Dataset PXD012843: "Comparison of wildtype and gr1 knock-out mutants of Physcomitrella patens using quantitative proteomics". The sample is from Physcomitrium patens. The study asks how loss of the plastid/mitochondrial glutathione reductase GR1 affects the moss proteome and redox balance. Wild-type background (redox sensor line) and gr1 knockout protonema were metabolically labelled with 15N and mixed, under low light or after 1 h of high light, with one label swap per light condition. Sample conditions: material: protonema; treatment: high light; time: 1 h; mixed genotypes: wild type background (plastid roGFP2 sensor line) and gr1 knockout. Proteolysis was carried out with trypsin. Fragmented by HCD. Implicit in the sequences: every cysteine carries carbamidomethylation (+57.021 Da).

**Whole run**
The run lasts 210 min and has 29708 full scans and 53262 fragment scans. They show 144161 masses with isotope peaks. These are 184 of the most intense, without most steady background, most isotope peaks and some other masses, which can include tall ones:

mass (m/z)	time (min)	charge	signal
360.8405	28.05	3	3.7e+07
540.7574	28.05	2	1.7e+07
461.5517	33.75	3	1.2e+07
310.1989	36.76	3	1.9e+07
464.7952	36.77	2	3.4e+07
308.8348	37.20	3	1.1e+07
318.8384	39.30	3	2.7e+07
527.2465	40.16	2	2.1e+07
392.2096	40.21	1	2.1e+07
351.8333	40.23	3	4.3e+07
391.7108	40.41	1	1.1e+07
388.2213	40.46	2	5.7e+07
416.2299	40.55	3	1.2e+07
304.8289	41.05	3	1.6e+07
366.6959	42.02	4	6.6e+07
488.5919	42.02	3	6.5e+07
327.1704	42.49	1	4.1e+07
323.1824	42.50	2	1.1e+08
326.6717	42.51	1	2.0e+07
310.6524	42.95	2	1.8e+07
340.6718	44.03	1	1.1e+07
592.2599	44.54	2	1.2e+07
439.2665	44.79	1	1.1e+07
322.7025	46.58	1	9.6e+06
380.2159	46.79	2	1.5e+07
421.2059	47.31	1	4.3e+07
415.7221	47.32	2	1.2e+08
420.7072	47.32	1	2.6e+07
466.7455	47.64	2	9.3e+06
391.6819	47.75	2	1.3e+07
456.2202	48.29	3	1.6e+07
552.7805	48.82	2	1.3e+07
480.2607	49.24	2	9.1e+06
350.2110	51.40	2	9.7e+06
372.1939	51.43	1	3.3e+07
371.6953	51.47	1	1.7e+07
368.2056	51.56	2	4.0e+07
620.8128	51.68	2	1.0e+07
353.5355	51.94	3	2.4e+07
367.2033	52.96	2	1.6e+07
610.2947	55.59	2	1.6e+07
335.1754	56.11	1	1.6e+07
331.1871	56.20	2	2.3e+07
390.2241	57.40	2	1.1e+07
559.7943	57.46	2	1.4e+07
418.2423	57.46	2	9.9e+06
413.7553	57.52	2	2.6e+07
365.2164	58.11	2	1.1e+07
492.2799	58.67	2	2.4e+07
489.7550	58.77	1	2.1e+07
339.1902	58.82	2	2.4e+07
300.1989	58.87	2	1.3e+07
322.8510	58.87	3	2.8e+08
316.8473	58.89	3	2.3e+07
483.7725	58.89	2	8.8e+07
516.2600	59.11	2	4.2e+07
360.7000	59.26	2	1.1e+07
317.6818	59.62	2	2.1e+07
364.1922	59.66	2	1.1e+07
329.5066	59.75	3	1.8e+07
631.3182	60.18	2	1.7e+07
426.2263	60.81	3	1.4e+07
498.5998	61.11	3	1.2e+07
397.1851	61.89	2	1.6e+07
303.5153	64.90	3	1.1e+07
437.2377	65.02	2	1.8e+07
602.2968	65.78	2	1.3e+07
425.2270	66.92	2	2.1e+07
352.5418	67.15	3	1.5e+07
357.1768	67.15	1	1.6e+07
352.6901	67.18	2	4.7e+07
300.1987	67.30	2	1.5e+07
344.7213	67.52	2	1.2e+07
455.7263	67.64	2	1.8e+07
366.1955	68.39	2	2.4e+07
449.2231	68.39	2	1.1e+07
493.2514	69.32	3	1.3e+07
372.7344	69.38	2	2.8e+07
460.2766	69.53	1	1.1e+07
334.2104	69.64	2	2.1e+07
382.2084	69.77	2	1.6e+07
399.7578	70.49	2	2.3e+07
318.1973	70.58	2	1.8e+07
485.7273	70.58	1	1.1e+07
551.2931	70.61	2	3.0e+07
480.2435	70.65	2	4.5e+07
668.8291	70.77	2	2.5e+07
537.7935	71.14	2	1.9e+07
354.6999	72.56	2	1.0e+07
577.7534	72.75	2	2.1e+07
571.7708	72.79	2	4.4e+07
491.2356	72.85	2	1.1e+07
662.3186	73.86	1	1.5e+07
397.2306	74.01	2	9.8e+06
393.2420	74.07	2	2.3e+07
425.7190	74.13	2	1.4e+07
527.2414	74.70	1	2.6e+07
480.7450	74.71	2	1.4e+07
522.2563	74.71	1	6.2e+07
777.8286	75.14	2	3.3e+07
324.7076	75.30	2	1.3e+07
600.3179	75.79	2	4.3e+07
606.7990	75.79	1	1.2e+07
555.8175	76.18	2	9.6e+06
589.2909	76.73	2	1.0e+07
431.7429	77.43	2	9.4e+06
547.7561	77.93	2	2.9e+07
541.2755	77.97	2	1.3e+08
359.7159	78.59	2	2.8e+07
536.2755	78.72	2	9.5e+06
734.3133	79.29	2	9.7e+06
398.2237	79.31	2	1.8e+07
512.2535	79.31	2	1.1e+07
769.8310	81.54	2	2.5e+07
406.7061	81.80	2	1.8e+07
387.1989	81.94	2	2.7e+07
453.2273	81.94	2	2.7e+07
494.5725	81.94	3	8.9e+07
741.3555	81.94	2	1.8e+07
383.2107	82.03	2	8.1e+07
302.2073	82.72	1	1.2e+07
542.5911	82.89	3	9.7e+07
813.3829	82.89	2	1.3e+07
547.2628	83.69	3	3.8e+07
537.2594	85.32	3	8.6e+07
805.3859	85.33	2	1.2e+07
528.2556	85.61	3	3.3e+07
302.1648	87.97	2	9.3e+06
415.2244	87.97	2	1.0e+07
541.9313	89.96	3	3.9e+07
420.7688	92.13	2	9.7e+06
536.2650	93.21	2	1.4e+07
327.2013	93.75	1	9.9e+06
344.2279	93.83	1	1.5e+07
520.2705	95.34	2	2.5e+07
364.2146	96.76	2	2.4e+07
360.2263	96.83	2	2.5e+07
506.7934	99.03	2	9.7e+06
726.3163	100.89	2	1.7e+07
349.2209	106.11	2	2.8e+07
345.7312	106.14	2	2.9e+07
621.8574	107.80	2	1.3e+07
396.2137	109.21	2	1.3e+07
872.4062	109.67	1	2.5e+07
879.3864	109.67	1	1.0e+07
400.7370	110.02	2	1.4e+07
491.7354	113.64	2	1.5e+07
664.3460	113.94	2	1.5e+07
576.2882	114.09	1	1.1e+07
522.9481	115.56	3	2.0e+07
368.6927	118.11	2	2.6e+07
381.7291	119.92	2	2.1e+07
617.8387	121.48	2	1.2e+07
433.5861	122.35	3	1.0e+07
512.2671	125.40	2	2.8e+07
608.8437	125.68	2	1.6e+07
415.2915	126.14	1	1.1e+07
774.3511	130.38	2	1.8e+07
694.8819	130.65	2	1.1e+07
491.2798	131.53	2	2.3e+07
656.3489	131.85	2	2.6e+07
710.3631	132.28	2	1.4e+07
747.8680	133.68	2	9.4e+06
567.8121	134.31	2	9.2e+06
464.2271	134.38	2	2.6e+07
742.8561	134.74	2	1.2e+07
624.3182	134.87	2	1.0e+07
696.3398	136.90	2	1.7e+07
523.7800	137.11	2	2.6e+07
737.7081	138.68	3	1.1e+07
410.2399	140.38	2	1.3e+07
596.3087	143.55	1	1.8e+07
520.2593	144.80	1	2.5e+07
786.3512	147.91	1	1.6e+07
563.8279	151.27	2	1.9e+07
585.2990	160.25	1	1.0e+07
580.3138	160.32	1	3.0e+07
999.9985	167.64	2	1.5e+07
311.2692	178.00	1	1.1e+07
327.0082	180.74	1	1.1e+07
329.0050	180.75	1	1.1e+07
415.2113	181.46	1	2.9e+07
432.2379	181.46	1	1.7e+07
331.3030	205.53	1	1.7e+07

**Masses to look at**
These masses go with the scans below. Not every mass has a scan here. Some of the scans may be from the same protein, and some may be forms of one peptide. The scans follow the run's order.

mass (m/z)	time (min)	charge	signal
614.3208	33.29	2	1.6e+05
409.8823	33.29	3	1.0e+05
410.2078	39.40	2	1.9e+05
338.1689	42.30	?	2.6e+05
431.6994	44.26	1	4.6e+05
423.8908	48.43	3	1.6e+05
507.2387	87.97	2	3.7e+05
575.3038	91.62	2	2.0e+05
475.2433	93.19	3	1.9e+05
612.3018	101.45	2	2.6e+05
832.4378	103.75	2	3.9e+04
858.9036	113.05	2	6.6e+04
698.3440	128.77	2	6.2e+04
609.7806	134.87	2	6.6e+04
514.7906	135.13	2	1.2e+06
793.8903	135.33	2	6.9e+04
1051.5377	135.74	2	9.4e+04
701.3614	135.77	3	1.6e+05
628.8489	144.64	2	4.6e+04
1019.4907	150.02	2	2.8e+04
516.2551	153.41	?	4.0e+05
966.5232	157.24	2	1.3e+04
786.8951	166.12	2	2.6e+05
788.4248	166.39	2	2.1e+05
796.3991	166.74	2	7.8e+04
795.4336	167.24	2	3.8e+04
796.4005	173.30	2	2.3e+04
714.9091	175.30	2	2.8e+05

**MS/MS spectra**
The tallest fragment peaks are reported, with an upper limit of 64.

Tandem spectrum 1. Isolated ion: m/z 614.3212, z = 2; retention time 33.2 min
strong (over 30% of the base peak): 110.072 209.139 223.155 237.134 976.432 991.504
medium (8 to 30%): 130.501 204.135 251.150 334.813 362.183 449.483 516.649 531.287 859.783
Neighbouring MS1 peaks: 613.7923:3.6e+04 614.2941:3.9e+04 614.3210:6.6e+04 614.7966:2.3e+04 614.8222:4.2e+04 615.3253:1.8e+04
First choice: HVIGESNSTVGK [weak, 60%]
Protein: Triosephosphate isomerase (LOC112288984, A0A2K1JU17), if the peptide is right
Matched peaks: 110.072 imm. H, 209.139 a(2), 991.504 y(10), 237.134 b(2), 204.135 y(2)

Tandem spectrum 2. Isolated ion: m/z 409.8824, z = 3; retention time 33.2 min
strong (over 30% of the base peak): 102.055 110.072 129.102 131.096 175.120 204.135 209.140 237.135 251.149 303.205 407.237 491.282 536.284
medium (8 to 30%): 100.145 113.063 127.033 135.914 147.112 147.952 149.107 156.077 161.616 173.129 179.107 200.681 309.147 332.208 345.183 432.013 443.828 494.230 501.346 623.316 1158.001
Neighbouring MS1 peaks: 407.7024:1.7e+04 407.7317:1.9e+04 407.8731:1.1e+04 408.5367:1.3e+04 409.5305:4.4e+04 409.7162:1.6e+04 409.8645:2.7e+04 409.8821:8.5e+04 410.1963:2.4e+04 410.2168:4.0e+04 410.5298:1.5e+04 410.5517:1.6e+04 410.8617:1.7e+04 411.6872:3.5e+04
First choice: HVIGESNSTVGK [very strong, 99%]
Protein: Triosephosphate isomerase (LOC112288984, A0A2K1JU17)
Matched peaks: 110.072 imm. H, 204.135 y(2), 129.102 y(1)-H2O, 237.135 b(2), 209.140 a(2), 102.055 imm. E, 491.282 y(5), 303.205 y(3), 536.284 b(5), 407.237 b(4), 147.112 y(1), 332.208 b(3)-H2O, 623.316 b(6)

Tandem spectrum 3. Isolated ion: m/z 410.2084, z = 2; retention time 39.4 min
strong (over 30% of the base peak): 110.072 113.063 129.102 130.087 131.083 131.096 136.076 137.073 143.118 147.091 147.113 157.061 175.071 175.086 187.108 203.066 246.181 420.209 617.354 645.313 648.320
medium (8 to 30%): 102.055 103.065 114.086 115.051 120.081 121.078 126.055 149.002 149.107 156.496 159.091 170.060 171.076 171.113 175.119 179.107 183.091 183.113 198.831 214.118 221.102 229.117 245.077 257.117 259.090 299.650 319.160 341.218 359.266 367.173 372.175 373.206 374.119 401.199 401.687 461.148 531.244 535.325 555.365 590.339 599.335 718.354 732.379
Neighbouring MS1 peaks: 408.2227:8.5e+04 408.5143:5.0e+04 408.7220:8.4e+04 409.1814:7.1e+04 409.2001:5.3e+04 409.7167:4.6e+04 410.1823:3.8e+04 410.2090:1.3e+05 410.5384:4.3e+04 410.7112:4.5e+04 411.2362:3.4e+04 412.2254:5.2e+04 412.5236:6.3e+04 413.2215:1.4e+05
First choice: SDEEIVK [very strong, 98%]
Protein: Protoporphyrinogen oxidase (LOC112286442, A0A2K1LAX3)
Matched peaks: 129.102 y(1)-H2O, 147.113 y(1), 130.087 y(1)-NH3, 175.071 a(2), 617.354 y(5), 203.066 b(2), 246.181 y(2), 102.055 imm. E, 374.119 int. DEE, 359.266 y(3), 732.379 y(6), 372.175 int. EEI, 599.335 y(5)-H2O, 401.199 prec-H2O^2, 461.148 b(4)

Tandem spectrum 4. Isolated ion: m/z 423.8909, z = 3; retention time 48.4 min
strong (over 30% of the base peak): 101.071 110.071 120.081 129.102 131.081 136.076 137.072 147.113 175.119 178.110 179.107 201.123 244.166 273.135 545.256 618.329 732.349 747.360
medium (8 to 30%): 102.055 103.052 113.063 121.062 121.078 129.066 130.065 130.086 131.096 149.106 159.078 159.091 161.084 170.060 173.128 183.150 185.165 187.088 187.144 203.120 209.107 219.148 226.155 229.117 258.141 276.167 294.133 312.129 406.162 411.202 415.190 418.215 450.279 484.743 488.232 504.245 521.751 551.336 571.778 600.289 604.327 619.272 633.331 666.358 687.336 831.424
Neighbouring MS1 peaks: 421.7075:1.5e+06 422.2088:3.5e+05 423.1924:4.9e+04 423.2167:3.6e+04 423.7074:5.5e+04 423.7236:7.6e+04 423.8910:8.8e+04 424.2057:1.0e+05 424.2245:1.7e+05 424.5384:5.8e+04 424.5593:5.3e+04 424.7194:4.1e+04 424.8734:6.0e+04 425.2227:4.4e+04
First choice: KVFNDDTFRK [very strong, 99%]
Protein: D-3-phosphoglycerate dehydrogenase (LOC112283302, A0A2K1L7G3)
Matched peaks: 129.102 y(1)-H2O, 120.081 imm. F, 147.113 y(1), 130.086 y(1)-NH3, 450.279 y(3), 551.336 y(4), 521.751 y(8)^2, 666.358 y(5), 418.215 prec-NH3^3, 276.167 y(4)^2

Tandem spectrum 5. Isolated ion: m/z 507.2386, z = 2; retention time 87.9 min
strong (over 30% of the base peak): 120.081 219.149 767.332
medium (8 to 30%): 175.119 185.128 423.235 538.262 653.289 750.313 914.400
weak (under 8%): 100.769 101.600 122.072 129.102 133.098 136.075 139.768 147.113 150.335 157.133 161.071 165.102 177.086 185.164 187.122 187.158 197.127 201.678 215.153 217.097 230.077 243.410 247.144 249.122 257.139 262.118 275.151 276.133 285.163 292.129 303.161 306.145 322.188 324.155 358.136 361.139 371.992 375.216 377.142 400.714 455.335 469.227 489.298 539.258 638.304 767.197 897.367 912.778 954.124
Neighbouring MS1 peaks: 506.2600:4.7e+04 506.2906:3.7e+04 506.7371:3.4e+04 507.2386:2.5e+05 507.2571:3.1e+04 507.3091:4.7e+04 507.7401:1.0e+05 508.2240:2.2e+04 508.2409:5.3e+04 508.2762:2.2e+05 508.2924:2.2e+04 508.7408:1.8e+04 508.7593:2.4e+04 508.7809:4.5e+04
First choice: VFNDDTFR [very strong, 99%]
Protein: D-3-phosphoglycerate dehydrogenase (LOC112283302, A0A2K1L7G3)
Matched peaks: 120.081 imm. F, 767.332 y(6), 219.149 a(2), 914.400 y(7), 175.119 y(1), 538.262 y(4), 653.289 y(5), 423.235 y(3), 750.313 y(6)-NH3, 247.144 b(2), 249.122 int. TF, 262.118 int. FN, 897.367 y(7)-NH3, 322.188 y(2), 230.077 int. ND

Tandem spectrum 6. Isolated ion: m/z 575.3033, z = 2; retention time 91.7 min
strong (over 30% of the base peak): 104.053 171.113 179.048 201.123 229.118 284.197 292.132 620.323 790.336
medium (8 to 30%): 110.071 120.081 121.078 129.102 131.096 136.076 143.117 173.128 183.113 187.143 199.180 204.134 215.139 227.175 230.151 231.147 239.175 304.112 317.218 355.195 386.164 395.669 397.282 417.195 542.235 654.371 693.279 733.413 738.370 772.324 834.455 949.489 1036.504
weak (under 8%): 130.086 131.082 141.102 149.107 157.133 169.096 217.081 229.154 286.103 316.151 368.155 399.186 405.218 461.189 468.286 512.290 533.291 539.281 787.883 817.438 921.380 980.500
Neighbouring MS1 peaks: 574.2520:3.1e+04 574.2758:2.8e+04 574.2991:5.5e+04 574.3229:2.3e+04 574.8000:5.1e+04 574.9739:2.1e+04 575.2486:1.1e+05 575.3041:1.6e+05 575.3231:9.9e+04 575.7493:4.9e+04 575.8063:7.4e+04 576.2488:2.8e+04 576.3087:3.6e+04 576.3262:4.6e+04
First choice: LSDTISSEIGK [very strong, 99%]
Protein: Uncharacterized protein (LOC112290122, A0A2K1JMH9)
Matched peaks: 201.123 b(2), 620.323 y(6), 173.128 a(2), 949.489 y(9), 834.455 y(8), 1036.504 y(10), 304.112 int. SDT, 183.113 b(2)-H2O, 417.195 b(4), 733.413 y(7), 317.218 y(3), 204.134 y(2), 129.102 y(1)-H2O, 399.186 b(4)-H2O, 533.291 y(5), 286.103 int. SDT-H2O, 316.151 b(3), 130.086 y(1)-NH3

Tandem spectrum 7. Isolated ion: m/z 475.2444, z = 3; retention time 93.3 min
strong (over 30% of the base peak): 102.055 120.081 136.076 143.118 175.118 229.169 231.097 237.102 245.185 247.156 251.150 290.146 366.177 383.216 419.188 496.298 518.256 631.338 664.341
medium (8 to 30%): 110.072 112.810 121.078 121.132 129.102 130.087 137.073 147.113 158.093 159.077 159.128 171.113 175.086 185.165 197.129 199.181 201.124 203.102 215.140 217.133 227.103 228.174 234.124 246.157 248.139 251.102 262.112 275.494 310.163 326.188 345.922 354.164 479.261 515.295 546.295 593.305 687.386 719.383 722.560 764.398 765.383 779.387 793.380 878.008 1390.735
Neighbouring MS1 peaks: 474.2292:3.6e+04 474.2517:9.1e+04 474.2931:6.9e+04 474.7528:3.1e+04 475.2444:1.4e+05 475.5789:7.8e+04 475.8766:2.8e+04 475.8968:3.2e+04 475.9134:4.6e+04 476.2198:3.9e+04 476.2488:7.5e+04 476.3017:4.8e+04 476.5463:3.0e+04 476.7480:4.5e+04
First choice: LHDINAELVEDR [very strong, 99%]
Protein: Beta-adaptin-like protein (LOC112290083, A9S2H0)
Matched peaks: 518.256 y(4), 419.188 y(3), 631.338 y(5), 102.055 imm. E, 175.118 y(1), 664.341 b(6), 366.177 b(3), 251.150 b(2), 290.146 y(2), 793.380 b(7), 110.072 imm. H, 593.305 b(5), 479.261 b(4), 158.093 y(1)-NH3

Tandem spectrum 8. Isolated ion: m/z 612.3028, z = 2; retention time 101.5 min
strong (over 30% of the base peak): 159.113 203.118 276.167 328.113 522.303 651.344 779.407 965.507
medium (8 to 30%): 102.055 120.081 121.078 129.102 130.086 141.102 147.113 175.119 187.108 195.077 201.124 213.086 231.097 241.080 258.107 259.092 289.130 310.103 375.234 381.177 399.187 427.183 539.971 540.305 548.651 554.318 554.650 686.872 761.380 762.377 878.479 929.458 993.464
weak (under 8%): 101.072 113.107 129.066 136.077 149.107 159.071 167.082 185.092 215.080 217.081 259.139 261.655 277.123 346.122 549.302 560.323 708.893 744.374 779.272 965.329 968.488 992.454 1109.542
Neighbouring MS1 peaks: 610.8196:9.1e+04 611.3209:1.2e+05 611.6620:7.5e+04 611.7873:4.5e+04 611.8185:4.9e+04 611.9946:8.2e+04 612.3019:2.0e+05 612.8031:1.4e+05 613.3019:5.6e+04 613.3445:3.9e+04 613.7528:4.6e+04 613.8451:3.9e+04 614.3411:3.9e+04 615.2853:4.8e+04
First choice: EESVQEFVTR [very strong, 99%]
Protein: Protoporphyrinogen oxidase (LOC112286442, A0A2K1LAX3)
Matched peaks: 779.407 y(6), 965.507 y(8), 651.344 y(5), 522.303 y(4), 159.113 int. SV-CO, 276.167 y(2), 328.113 b(3)-H2O, 241.080 b(2)-H2O, 762.377 y(6)-NH3, 231.097 a(2), 878.479 y(7), 175.119 y(1), 120.081 imm. F, 375.234 y(3), 259.092 b(2), 102.055 a(1), 427.183 b(4)-H2O, 201.124 int. VT, 187.108 int. SV, 258.107 int. QE, 346.122 b(3), 259.139 y(2)-NH3, 101.072 imm. Q, 217.081 int. ES

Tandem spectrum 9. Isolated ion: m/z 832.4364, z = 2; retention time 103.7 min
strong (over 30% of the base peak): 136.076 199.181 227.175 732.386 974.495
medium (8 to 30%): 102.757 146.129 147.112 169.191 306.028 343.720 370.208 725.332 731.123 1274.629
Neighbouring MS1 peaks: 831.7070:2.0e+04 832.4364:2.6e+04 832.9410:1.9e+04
First choice: IIYGGSVNGANSAELAK [strong, 90%]
Protein: Triosephosphate isomerase (LOC112288984, A0A2K1JU17)
Matched peaks: 199.181 a(2), 227.175 b(2), 974.495 y(10), 136.076 imm. Y, 732.386 y(7), 1274.629 y(14), 147.112 y(1)

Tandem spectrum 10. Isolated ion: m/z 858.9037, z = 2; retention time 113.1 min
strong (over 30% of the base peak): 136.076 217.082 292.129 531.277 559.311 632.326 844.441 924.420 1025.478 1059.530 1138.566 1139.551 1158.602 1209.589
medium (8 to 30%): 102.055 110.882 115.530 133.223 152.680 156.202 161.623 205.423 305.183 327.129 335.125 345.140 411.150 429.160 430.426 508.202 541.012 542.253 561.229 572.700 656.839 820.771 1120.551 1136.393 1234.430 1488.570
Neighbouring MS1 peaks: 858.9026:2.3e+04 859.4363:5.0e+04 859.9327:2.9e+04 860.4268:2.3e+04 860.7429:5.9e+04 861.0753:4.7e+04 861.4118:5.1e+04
First choice: TDAGYALTYETPEGTK [very strong, 99%]
Protein: Protoporphyrinogen oxidase (LOC112286442, A0A2K1LAX3)
Matched peaks: 1138.566 y(10), 531.277 y(5), 1209.589 y(11), 1025.478 y(9), 136.076 imm. Y, 217.082 b(2), 924.420 y(8), 632.326 y(6), 292.129 int. AGY, 508.202 b(5), 345.140 b(4), 1120.551 y(10)-H2O, 561.229 b(6)-H2O, 327.129 b(4)-H2O, 102.055 imm. E, 305.183 y(3)
Likely co-fragmented peptide: ESETLVGGTPTSPIDSK, 2+, precursor 859.43. Ions: 559.311 y(5), 844.441 y(8), 1059.530 y(11), 1158.602 y(12)

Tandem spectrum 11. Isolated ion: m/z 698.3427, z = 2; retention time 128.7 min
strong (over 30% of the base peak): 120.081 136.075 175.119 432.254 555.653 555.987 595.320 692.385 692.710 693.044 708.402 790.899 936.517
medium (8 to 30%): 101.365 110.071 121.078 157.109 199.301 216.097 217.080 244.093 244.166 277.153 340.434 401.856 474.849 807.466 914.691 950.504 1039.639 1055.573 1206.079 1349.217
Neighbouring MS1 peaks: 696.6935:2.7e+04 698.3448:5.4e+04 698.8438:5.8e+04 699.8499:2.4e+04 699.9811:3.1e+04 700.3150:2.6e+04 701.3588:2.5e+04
First choice: DTNEEVLYLSGR [very strong, 99%]
Protein: Beta-adaptin-like protein (LOC112290083, A9S2H0)
Matched peaks: 136.075 imm. Y, 936.517 y(8), 595.320 y(5), 175.119 y(1), 708.402 y(6), 432.254 y(4), 807.466 y(7), 217.080 b(2), 157.109 y(1)-H2O

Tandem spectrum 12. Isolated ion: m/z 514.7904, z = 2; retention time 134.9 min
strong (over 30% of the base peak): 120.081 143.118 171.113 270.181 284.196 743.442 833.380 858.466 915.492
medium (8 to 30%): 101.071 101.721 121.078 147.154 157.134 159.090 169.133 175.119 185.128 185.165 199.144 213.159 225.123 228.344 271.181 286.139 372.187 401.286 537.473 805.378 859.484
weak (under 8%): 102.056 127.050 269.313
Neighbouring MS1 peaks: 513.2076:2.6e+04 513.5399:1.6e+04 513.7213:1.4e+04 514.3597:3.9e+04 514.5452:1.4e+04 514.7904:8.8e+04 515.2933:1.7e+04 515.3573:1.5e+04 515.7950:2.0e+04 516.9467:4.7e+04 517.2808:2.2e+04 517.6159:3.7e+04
First choice: LGDGGLDILR [very strong, 99%]
Protein: D-3-phosphoglycerate dehydrogenase (LOC112283302, A0A2K1L7G3)
Matched peaks: 915.492 y(9), 743.442 y(7), 171.113 b(2), 143.118 a(2), 858.466 y(8), 175.119 y(1), 401.286 y(3), 286.139 b(3)

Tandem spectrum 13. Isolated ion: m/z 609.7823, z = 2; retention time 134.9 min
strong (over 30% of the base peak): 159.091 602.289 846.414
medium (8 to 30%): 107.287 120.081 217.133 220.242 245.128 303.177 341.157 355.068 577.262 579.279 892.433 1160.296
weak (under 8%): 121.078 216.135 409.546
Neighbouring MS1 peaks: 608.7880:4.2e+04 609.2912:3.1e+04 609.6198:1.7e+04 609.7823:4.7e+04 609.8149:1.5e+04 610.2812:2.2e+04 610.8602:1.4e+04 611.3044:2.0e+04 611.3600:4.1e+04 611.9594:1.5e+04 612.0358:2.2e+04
First choice: DAWPFPSDQR [strong, 90%]
Protein: a variant or close relative of Protein transport protein SEC23 (LOC112280206, A0A2K1KWG9)
Matched peaks: 159.091 imm. W, 846.414 y(7), 602.289 y(5), 217.133 int. PF-CO, 303.177 y(2), 245.128 int. PF, 120.081 imm. F

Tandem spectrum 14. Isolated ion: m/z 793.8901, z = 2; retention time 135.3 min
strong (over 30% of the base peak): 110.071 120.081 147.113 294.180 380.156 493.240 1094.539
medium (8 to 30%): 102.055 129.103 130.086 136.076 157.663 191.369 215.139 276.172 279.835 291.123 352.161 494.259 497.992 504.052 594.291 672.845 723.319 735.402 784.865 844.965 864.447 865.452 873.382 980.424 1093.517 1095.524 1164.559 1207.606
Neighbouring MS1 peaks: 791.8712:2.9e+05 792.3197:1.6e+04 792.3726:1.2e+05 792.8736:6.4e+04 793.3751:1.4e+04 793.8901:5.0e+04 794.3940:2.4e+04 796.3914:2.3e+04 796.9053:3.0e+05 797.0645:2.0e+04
First choice: [Acetyl]-AEHLTEEQIAEFK [very strong, 99%]
Protein: a variant or close relative of EF-hand domain-containing protein (LOC112287868, A0A7I4A1M5)
Matched peaks: 380.156 b(3), 110.071 imm. H, 120.081 imm. F, 1094.539 y(9), 294.180 y(2), 147.113 y(1), 493.240 b(4), 980.424 b(8), 494.259 y(4), 129.103 y(1)-H2O, 1207.606 y(10), 215.139 int. LT, 672.845 y(11)^2, 352.161 a(3), 130.086 y(1)-NH3, 1164.559 b(10), 102.055 imm. E, 1093.517 b(9), 864.447 y(7), 594.291 b(5), 735.402 y(6), 723.319 b(6), 276.172 y(2)-H2O

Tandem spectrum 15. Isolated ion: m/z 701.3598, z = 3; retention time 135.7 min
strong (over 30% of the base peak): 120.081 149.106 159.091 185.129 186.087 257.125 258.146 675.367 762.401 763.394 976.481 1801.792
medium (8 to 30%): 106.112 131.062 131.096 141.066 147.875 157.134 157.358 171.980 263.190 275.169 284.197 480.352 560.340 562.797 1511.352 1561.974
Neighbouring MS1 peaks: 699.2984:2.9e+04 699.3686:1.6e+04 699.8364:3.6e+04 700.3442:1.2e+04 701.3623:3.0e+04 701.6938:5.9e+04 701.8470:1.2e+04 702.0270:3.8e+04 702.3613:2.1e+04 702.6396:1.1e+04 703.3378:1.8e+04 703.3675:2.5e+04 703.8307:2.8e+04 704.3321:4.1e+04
First choice: GQAAIVAIGTDEDVSDATIQK [strong, 90%]
Protein: D-3-phosphoglycerate dehydrogenase (LOC112283302, A0A2K1L7G3)
Matched peaks: 762.401 y(7), 186.087 b(2), 257.125 b(3), 258.146 y(2)-NH3, 675.367 y(6), 284.197 int. AIV, 560.340 y(5), 275.169 y(2)

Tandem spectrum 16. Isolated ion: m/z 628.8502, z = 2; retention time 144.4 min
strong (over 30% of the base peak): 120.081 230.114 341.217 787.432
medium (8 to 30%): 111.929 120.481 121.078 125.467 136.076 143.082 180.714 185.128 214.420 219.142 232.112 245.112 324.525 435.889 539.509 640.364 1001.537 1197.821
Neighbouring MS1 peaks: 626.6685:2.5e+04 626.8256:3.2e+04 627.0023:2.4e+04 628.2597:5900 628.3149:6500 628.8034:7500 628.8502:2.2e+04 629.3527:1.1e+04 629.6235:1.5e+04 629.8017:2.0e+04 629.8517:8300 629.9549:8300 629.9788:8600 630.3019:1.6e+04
First choice: AALDVFAVEPPK [strong, 90%]
Protein: D-3-phosphoglycerate dehydrogenase (LOC112283302, A0A2K1L7G3)
Matched peaks: 341.217 y(3), 120.081 imm. F, 787.432 b(8), 640.364 y(6), 185.128 int. AL, 143.082 b(2)

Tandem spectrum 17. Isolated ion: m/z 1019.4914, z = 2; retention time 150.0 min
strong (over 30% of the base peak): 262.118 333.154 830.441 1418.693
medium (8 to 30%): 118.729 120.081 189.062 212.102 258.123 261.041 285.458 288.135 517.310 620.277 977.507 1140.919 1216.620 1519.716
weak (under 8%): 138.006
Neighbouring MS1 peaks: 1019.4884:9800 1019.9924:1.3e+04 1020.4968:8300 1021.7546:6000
First choice: FNAWTPNTEFPTDTQIR [strong, 90%]
Protein: Xyloglucan endotransglycosylase/hydrolase (xth1, Q4A3V4)
Matched peaks: 1418.693 y(12), 830.441 y(7), 262.118 b(2), 333.154 b(3), 1519.716 y(13), 517.310 y(4), 977.507 y(8), 620.277 b(5), 120.081 imm. F, 258.123 int. AW, 212.102 int. PN, 288.135 int. WT

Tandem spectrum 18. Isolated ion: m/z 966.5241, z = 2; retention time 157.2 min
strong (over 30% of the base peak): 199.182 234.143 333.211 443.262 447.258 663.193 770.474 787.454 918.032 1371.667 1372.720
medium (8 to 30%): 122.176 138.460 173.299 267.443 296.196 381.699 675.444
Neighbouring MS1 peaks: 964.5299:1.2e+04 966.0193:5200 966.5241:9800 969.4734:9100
First choice: IISFVGGPCTEGPGLIVSK via the M+1 peak [weak, 60%]
Protein: Protein transport protein SEC23 (LOC112280206, A0A2K1KWG9), if the peptide is right
Matched peaks: 1371.667 y(14), 770.474 y(8), 333.211 y(3), 234.143 y(2), 443.262 b(4)-H2O, 199.182 a(2), 447.258 int. ISFV, 296.196 b(3)-H2O

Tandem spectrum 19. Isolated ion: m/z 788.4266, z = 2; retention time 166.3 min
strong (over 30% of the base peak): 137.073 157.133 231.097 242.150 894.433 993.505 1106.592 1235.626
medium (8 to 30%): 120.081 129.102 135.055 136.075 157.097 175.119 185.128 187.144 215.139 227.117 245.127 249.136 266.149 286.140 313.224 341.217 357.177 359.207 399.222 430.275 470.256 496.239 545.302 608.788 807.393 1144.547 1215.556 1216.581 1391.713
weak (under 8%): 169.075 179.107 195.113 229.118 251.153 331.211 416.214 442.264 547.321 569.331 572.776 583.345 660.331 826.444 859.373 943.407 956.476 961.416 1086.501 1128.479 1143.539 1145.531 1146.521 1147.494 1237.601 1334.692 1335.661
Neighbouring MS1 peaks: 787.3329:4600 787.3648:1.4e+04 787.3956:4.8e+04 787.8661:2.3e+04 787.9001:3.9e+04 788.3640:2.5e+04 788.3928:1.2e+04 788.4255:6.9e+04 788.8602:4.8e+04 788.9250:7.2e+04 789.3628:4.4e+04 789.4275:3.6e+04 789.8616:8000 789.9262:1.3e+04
First choice: AIGVELVSFDDALAR [very strong, 99%]
Protein: D-3-phosphoglycerate dehydrogenase (LOC112283302, A0A2K1L7G3)
Matched peaks: 894.433 y(8), 993.505 y(9), 1235.626 y(11), 242.150 b(3), 1106.592 y(10), 157.133 a(2), 185.128 b(2), 120.081 imm. F, 129.102 int. GV-CO, 313.224 a(4), 157.097 int. GV, 286.140 int. GVE, 430.275 y(4), 470.256 b(5), 1391.713 y(13), 807.393 y(7), 545.302 y(5), 399.222 int. IGVE, 175.119 y(1), 341.217 b(4), 229.118 int. VE, 583.345 b(6), 442.264 a(5), 660.331 y(6), 1334.692 y(12)

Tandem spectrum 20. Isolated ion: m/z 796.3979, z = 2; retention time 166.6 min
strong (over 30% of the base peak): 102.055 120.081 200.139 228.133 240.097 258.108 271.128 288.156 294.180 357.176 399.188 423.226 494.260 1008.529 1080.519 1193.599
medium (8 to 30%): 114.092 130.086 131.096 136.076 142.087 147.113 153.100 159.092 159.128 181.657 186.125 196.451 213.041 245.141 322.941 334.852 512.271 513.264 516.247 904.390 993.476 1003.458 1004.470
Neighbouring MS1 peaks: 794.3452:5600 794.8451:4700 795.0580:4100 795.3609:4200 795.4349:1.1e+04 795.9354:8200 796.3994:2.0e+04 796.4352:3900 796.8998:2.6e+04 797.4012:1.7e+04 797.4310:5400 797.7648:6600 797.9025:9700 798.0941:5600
First choice: [Acetyl]-VEQLSEEQIAEFK [very strong, 99%]
Protein: EF-hand domain-containing protein (LOC112287868, A0A7I4A1M5)
Matched peaks: 258.108 int. EQ, 240.097 int. EQ-H2O, 1080.519 y(9), 399.188 b(3), 271.128 b(2), 120.081 imm. F, 294.180 y(2), 102.055 imm. E, 1193.599 y(10), 494.260 y(4), 423.226 y(3), 147.113 y(1), 512.271 b(4), 993.476 y(8), 114.092 a(1), 142.087 b(1), 130.086 y(1)-NH3

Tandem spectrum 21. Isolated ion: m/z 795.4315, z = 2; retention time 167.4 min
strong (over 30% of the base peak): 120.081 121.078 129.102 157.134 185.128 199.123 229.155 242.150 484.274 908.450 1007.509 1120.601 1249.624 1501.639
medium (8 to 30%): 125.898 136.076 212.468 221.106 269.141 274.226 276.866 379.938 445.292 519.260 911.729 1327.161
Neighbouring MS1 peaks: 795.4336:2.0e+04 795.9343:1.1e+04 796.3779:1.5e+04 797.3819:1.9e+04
First choice: AIGVELVSFDEALAR [strong, 90%]
Protein: a variant or close relative of D-3-phosphoglycerate dehydrogenase (LOC112283302, A0A2K1L7G3)
Matched peaks: 908.450 y(8), 1007.509 y(9), 242.150 b(3), 1120.601 y(10), 1249.624 y(11), 157.134 a(2), 120.081 imm. F, 185.128 b(2)

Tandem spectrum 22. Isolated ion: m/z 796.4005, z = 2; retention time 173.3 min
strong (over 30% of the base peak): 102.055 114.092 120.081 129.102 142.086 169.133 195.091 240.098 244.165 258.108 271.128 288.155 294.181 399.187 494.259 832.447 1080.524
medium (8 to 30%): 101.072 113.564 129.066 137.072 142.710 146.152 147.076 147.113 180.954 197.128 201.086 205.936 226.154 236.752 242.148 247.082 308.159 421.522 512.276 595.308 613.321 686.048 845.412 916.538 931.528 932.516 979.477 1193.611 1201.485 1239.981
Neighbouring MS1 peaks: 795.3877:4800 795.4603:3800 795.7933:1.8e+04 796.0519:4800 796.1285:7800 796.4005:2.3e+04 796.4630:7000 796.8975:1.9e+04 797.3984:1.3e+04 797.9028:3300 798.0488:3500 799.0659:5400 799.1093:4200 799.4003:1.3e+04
First choice: [Acetyl]-VEQLTEDQIAEFK [very strong, 99%]
Protein: a variant or close relative of EF-hand domain-containing protein (LOC112287868, A0A7I4A1M5)
Matched peaks: 1080.524 y(9), 399.187 b(3), 142.086 b(1), 271.128 b(2), 102.055 imm. E, 120.081 imm. F, 294.181 y(2), 494.259 y(4), 129.102 y(1)-H2O, 114.092 a(1), 147.113 y(1), 1193.611 y(10), 979.477 y(8), 101.072 imm. Q, 512.276 b(4), 613.321 b(5), 595.308 b(5)-H2O

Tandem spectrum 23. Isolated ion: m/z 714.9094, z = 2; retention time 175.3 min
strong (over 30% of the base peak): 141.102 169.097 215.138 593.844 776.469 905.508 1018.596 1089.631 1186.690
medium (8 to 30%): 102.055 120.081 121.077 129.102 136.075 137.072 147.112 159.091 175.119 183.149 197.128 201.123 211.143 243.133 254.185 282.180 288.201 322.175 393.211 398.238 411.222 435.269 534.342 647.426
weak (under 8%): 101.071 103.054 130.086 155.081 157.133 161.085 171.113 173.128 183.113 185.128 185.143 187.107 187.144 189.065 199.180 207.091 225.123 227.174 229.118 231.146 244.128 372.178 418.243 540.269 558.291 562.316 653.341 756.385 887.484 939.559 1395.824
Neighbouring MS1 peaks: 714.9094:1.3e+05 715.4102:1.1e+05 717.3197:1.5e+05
First choice: ELPAIEELVFLR [very strong, 99%]
Protein: D-3-phosphoglycerate dehydrogenase (LOC112283302, A0A2K1L7G3)
Matched peaks: 169.097 int. PA, 905.508 y(7), 215.138 a(2), 1018.596 y(8), 141.102 int. PA-CO, 593.844 y(10)^2, 1089.631 y(9), 1186.690 y(10), 776.469 y(6), 120.081 imm. F, 282.180 int. LPA, 647.426 y(5), 175.119 y(1), 243.133 b(2), 435.269 y(3), 411.222 b(4), 534.342 y(4), 322.175 b(3)-H2O, 393.211 b(4)-H2O, 211.143 int. LP, 288.201 y(2), 102.055 a(1), 183.149 int. LP-CO, 157.133 int. AI-CO, 653.341 b(6), 418.243 y(3)-NH3, 540.269 int. PAIEE, 185.128 int. AI, 372.178 int. IEE, 887.484 y(7)-H2O, 225.123 b(2)-H2O

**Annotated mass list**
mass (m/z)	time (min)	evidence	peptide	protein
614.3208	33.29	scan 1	HVIGESNSTVGK (uncertain)	Triosephosphate isomerase (A0A2K1JU17), if the peptide is right
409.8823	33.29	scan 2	HVIGESNSTVGK	Triosephosphate isomerase (A0A2K1JU17)
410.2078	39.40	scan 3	SDEEIVK	Protoporphyrinogen oxidase (A0A2K1LAX3)
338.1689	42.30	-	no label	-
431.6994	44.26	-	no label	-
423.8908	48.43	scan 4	KVFNDDTFRK	D-3-phosphoglycerate dehydrogenase (A0A2K1L7G3)
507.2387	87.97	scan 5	VFNDDTFR	D-3-phosphoglycerate dehydrogenase (A0A2K1L7G3)
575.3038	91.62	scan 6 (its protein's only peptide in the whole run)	LSDTISSEIGK	Uncharacterized protein (A0A2K1JMH9) (rests on one peptide)
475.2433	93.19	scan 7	LHDINAELVEDR	Beta-adaptin-like protein (A9S2H0)
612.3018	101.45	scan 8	EESVQEFVTR	Protoporphyrinogen oxidase (A0A2K1LAX3)
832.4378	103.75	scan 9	IIYGGSVNGANSAELAK	Triosephosphate isomerase (A0A2K1JU17)
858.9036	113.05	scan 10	TDAGYALTYETPEGTK	Protoporphyrinogen oxidase (A0A2K1LAX3)
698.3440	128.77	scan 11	DTNEEVLYLSGR	Beta-adaptin-like protein (A9S2H0)
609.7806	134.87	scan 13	DAWPFPSDQR	a variant or close relative of Protein transport protein SEC23 (A0A2K1KWG9)
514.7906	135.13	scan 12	LGDGGLDILR	D-3-phosphoglycerate dehydrogenase (A0A2K1L7G3)
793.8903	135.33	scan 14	[Acetyl]-AEHLTEEQIAEFK	a variant or close relative of EF-hand domain-containing protein (A0A7I4A1M5)
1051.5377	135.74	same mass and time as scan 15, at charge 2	GQAAIVAIGTDEDVSDATIQK	D-3-phosphoglycerate dehydrogenase (A0A2K1L7G3)
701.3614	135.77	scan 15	GQAAIVAIGTDEDVSDATIQK	D-3-phosphoglycerate dehydrogenase (A0A2K1L7G3)
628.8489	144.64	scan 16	AALDVFAVEPPK	D-3-phosphoglycerate dehydrogenase (A0A2K1L7G3)
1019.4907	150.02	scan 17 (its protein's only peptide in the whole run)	FNAWTPNTEFPTDTQIR	xth1 (rests on one peptide)
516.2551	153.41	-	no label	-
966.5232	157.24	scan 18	IISFVGGPCTEGPGLIVSK via the M+1 peak (uncertain)	Protein transport protein SEC23 (A0A2K1KWG9), if the peptide is right
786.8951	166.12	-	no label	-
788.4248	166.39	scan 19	AIGVELVSFDDALAR	D-3-phosphoglycerate dehydrogenase (A0A2K1L7G3)
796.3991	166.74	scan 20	[Acetyl]-VEQLSEEQIAEFK	EF-hand domain-containing protein (A0A7I4A1M5)
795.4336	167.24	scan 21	AIGVELVSFDEALAR	a variant or close relative of D-3-phosphoglycerate dehydrogenase (A0A2K1L7G3)
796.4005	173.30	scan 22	[Acetyl]-VEQLTEDQIAEFK	a variant or close relative of EF-hand domain-containing protein (A0A7I4A1M5)
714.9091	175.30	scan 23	ELPAIEELVFLR	D-3-phosphoglycerate dehydrogenase (A0A2K1L7G3)

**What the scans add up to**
- Scans 2 and 9: 2 peptides of Triosephosphate isomerase (LOC112288984, A0A2K1JU17). These scans cover residues 191-202 and 297-313 of its 346 residues. Scan 1 may belong here too.
- Scans 3, 8 and 10: 3 peptides of Protoporphyrinogen oxidase (LOC112286442, A0A2K1LAX3). These scans cover residues 221-230, 340-355 and 468-474 of its 570 residues.
- Scans 4, 5, 12, 15, 16, 19, 21 and 23: 8 peptides of D-3-phosphoglycerate dehydrogenase (LOC112283302, A0A2K1L7G3) or of its close relatives.
- Scans 7 and 11: 2 peptides of Beta-adaptin-like protein (LOC112290083, A9S2H0). These scans cover residues 150-161 and 845-856 of its 900 residues.
- Scans 14, 20 and 22: 3 peptides of EF-hand domain-containing protein (LOC112287868, A0A7I4A1M5) or of its close relatives.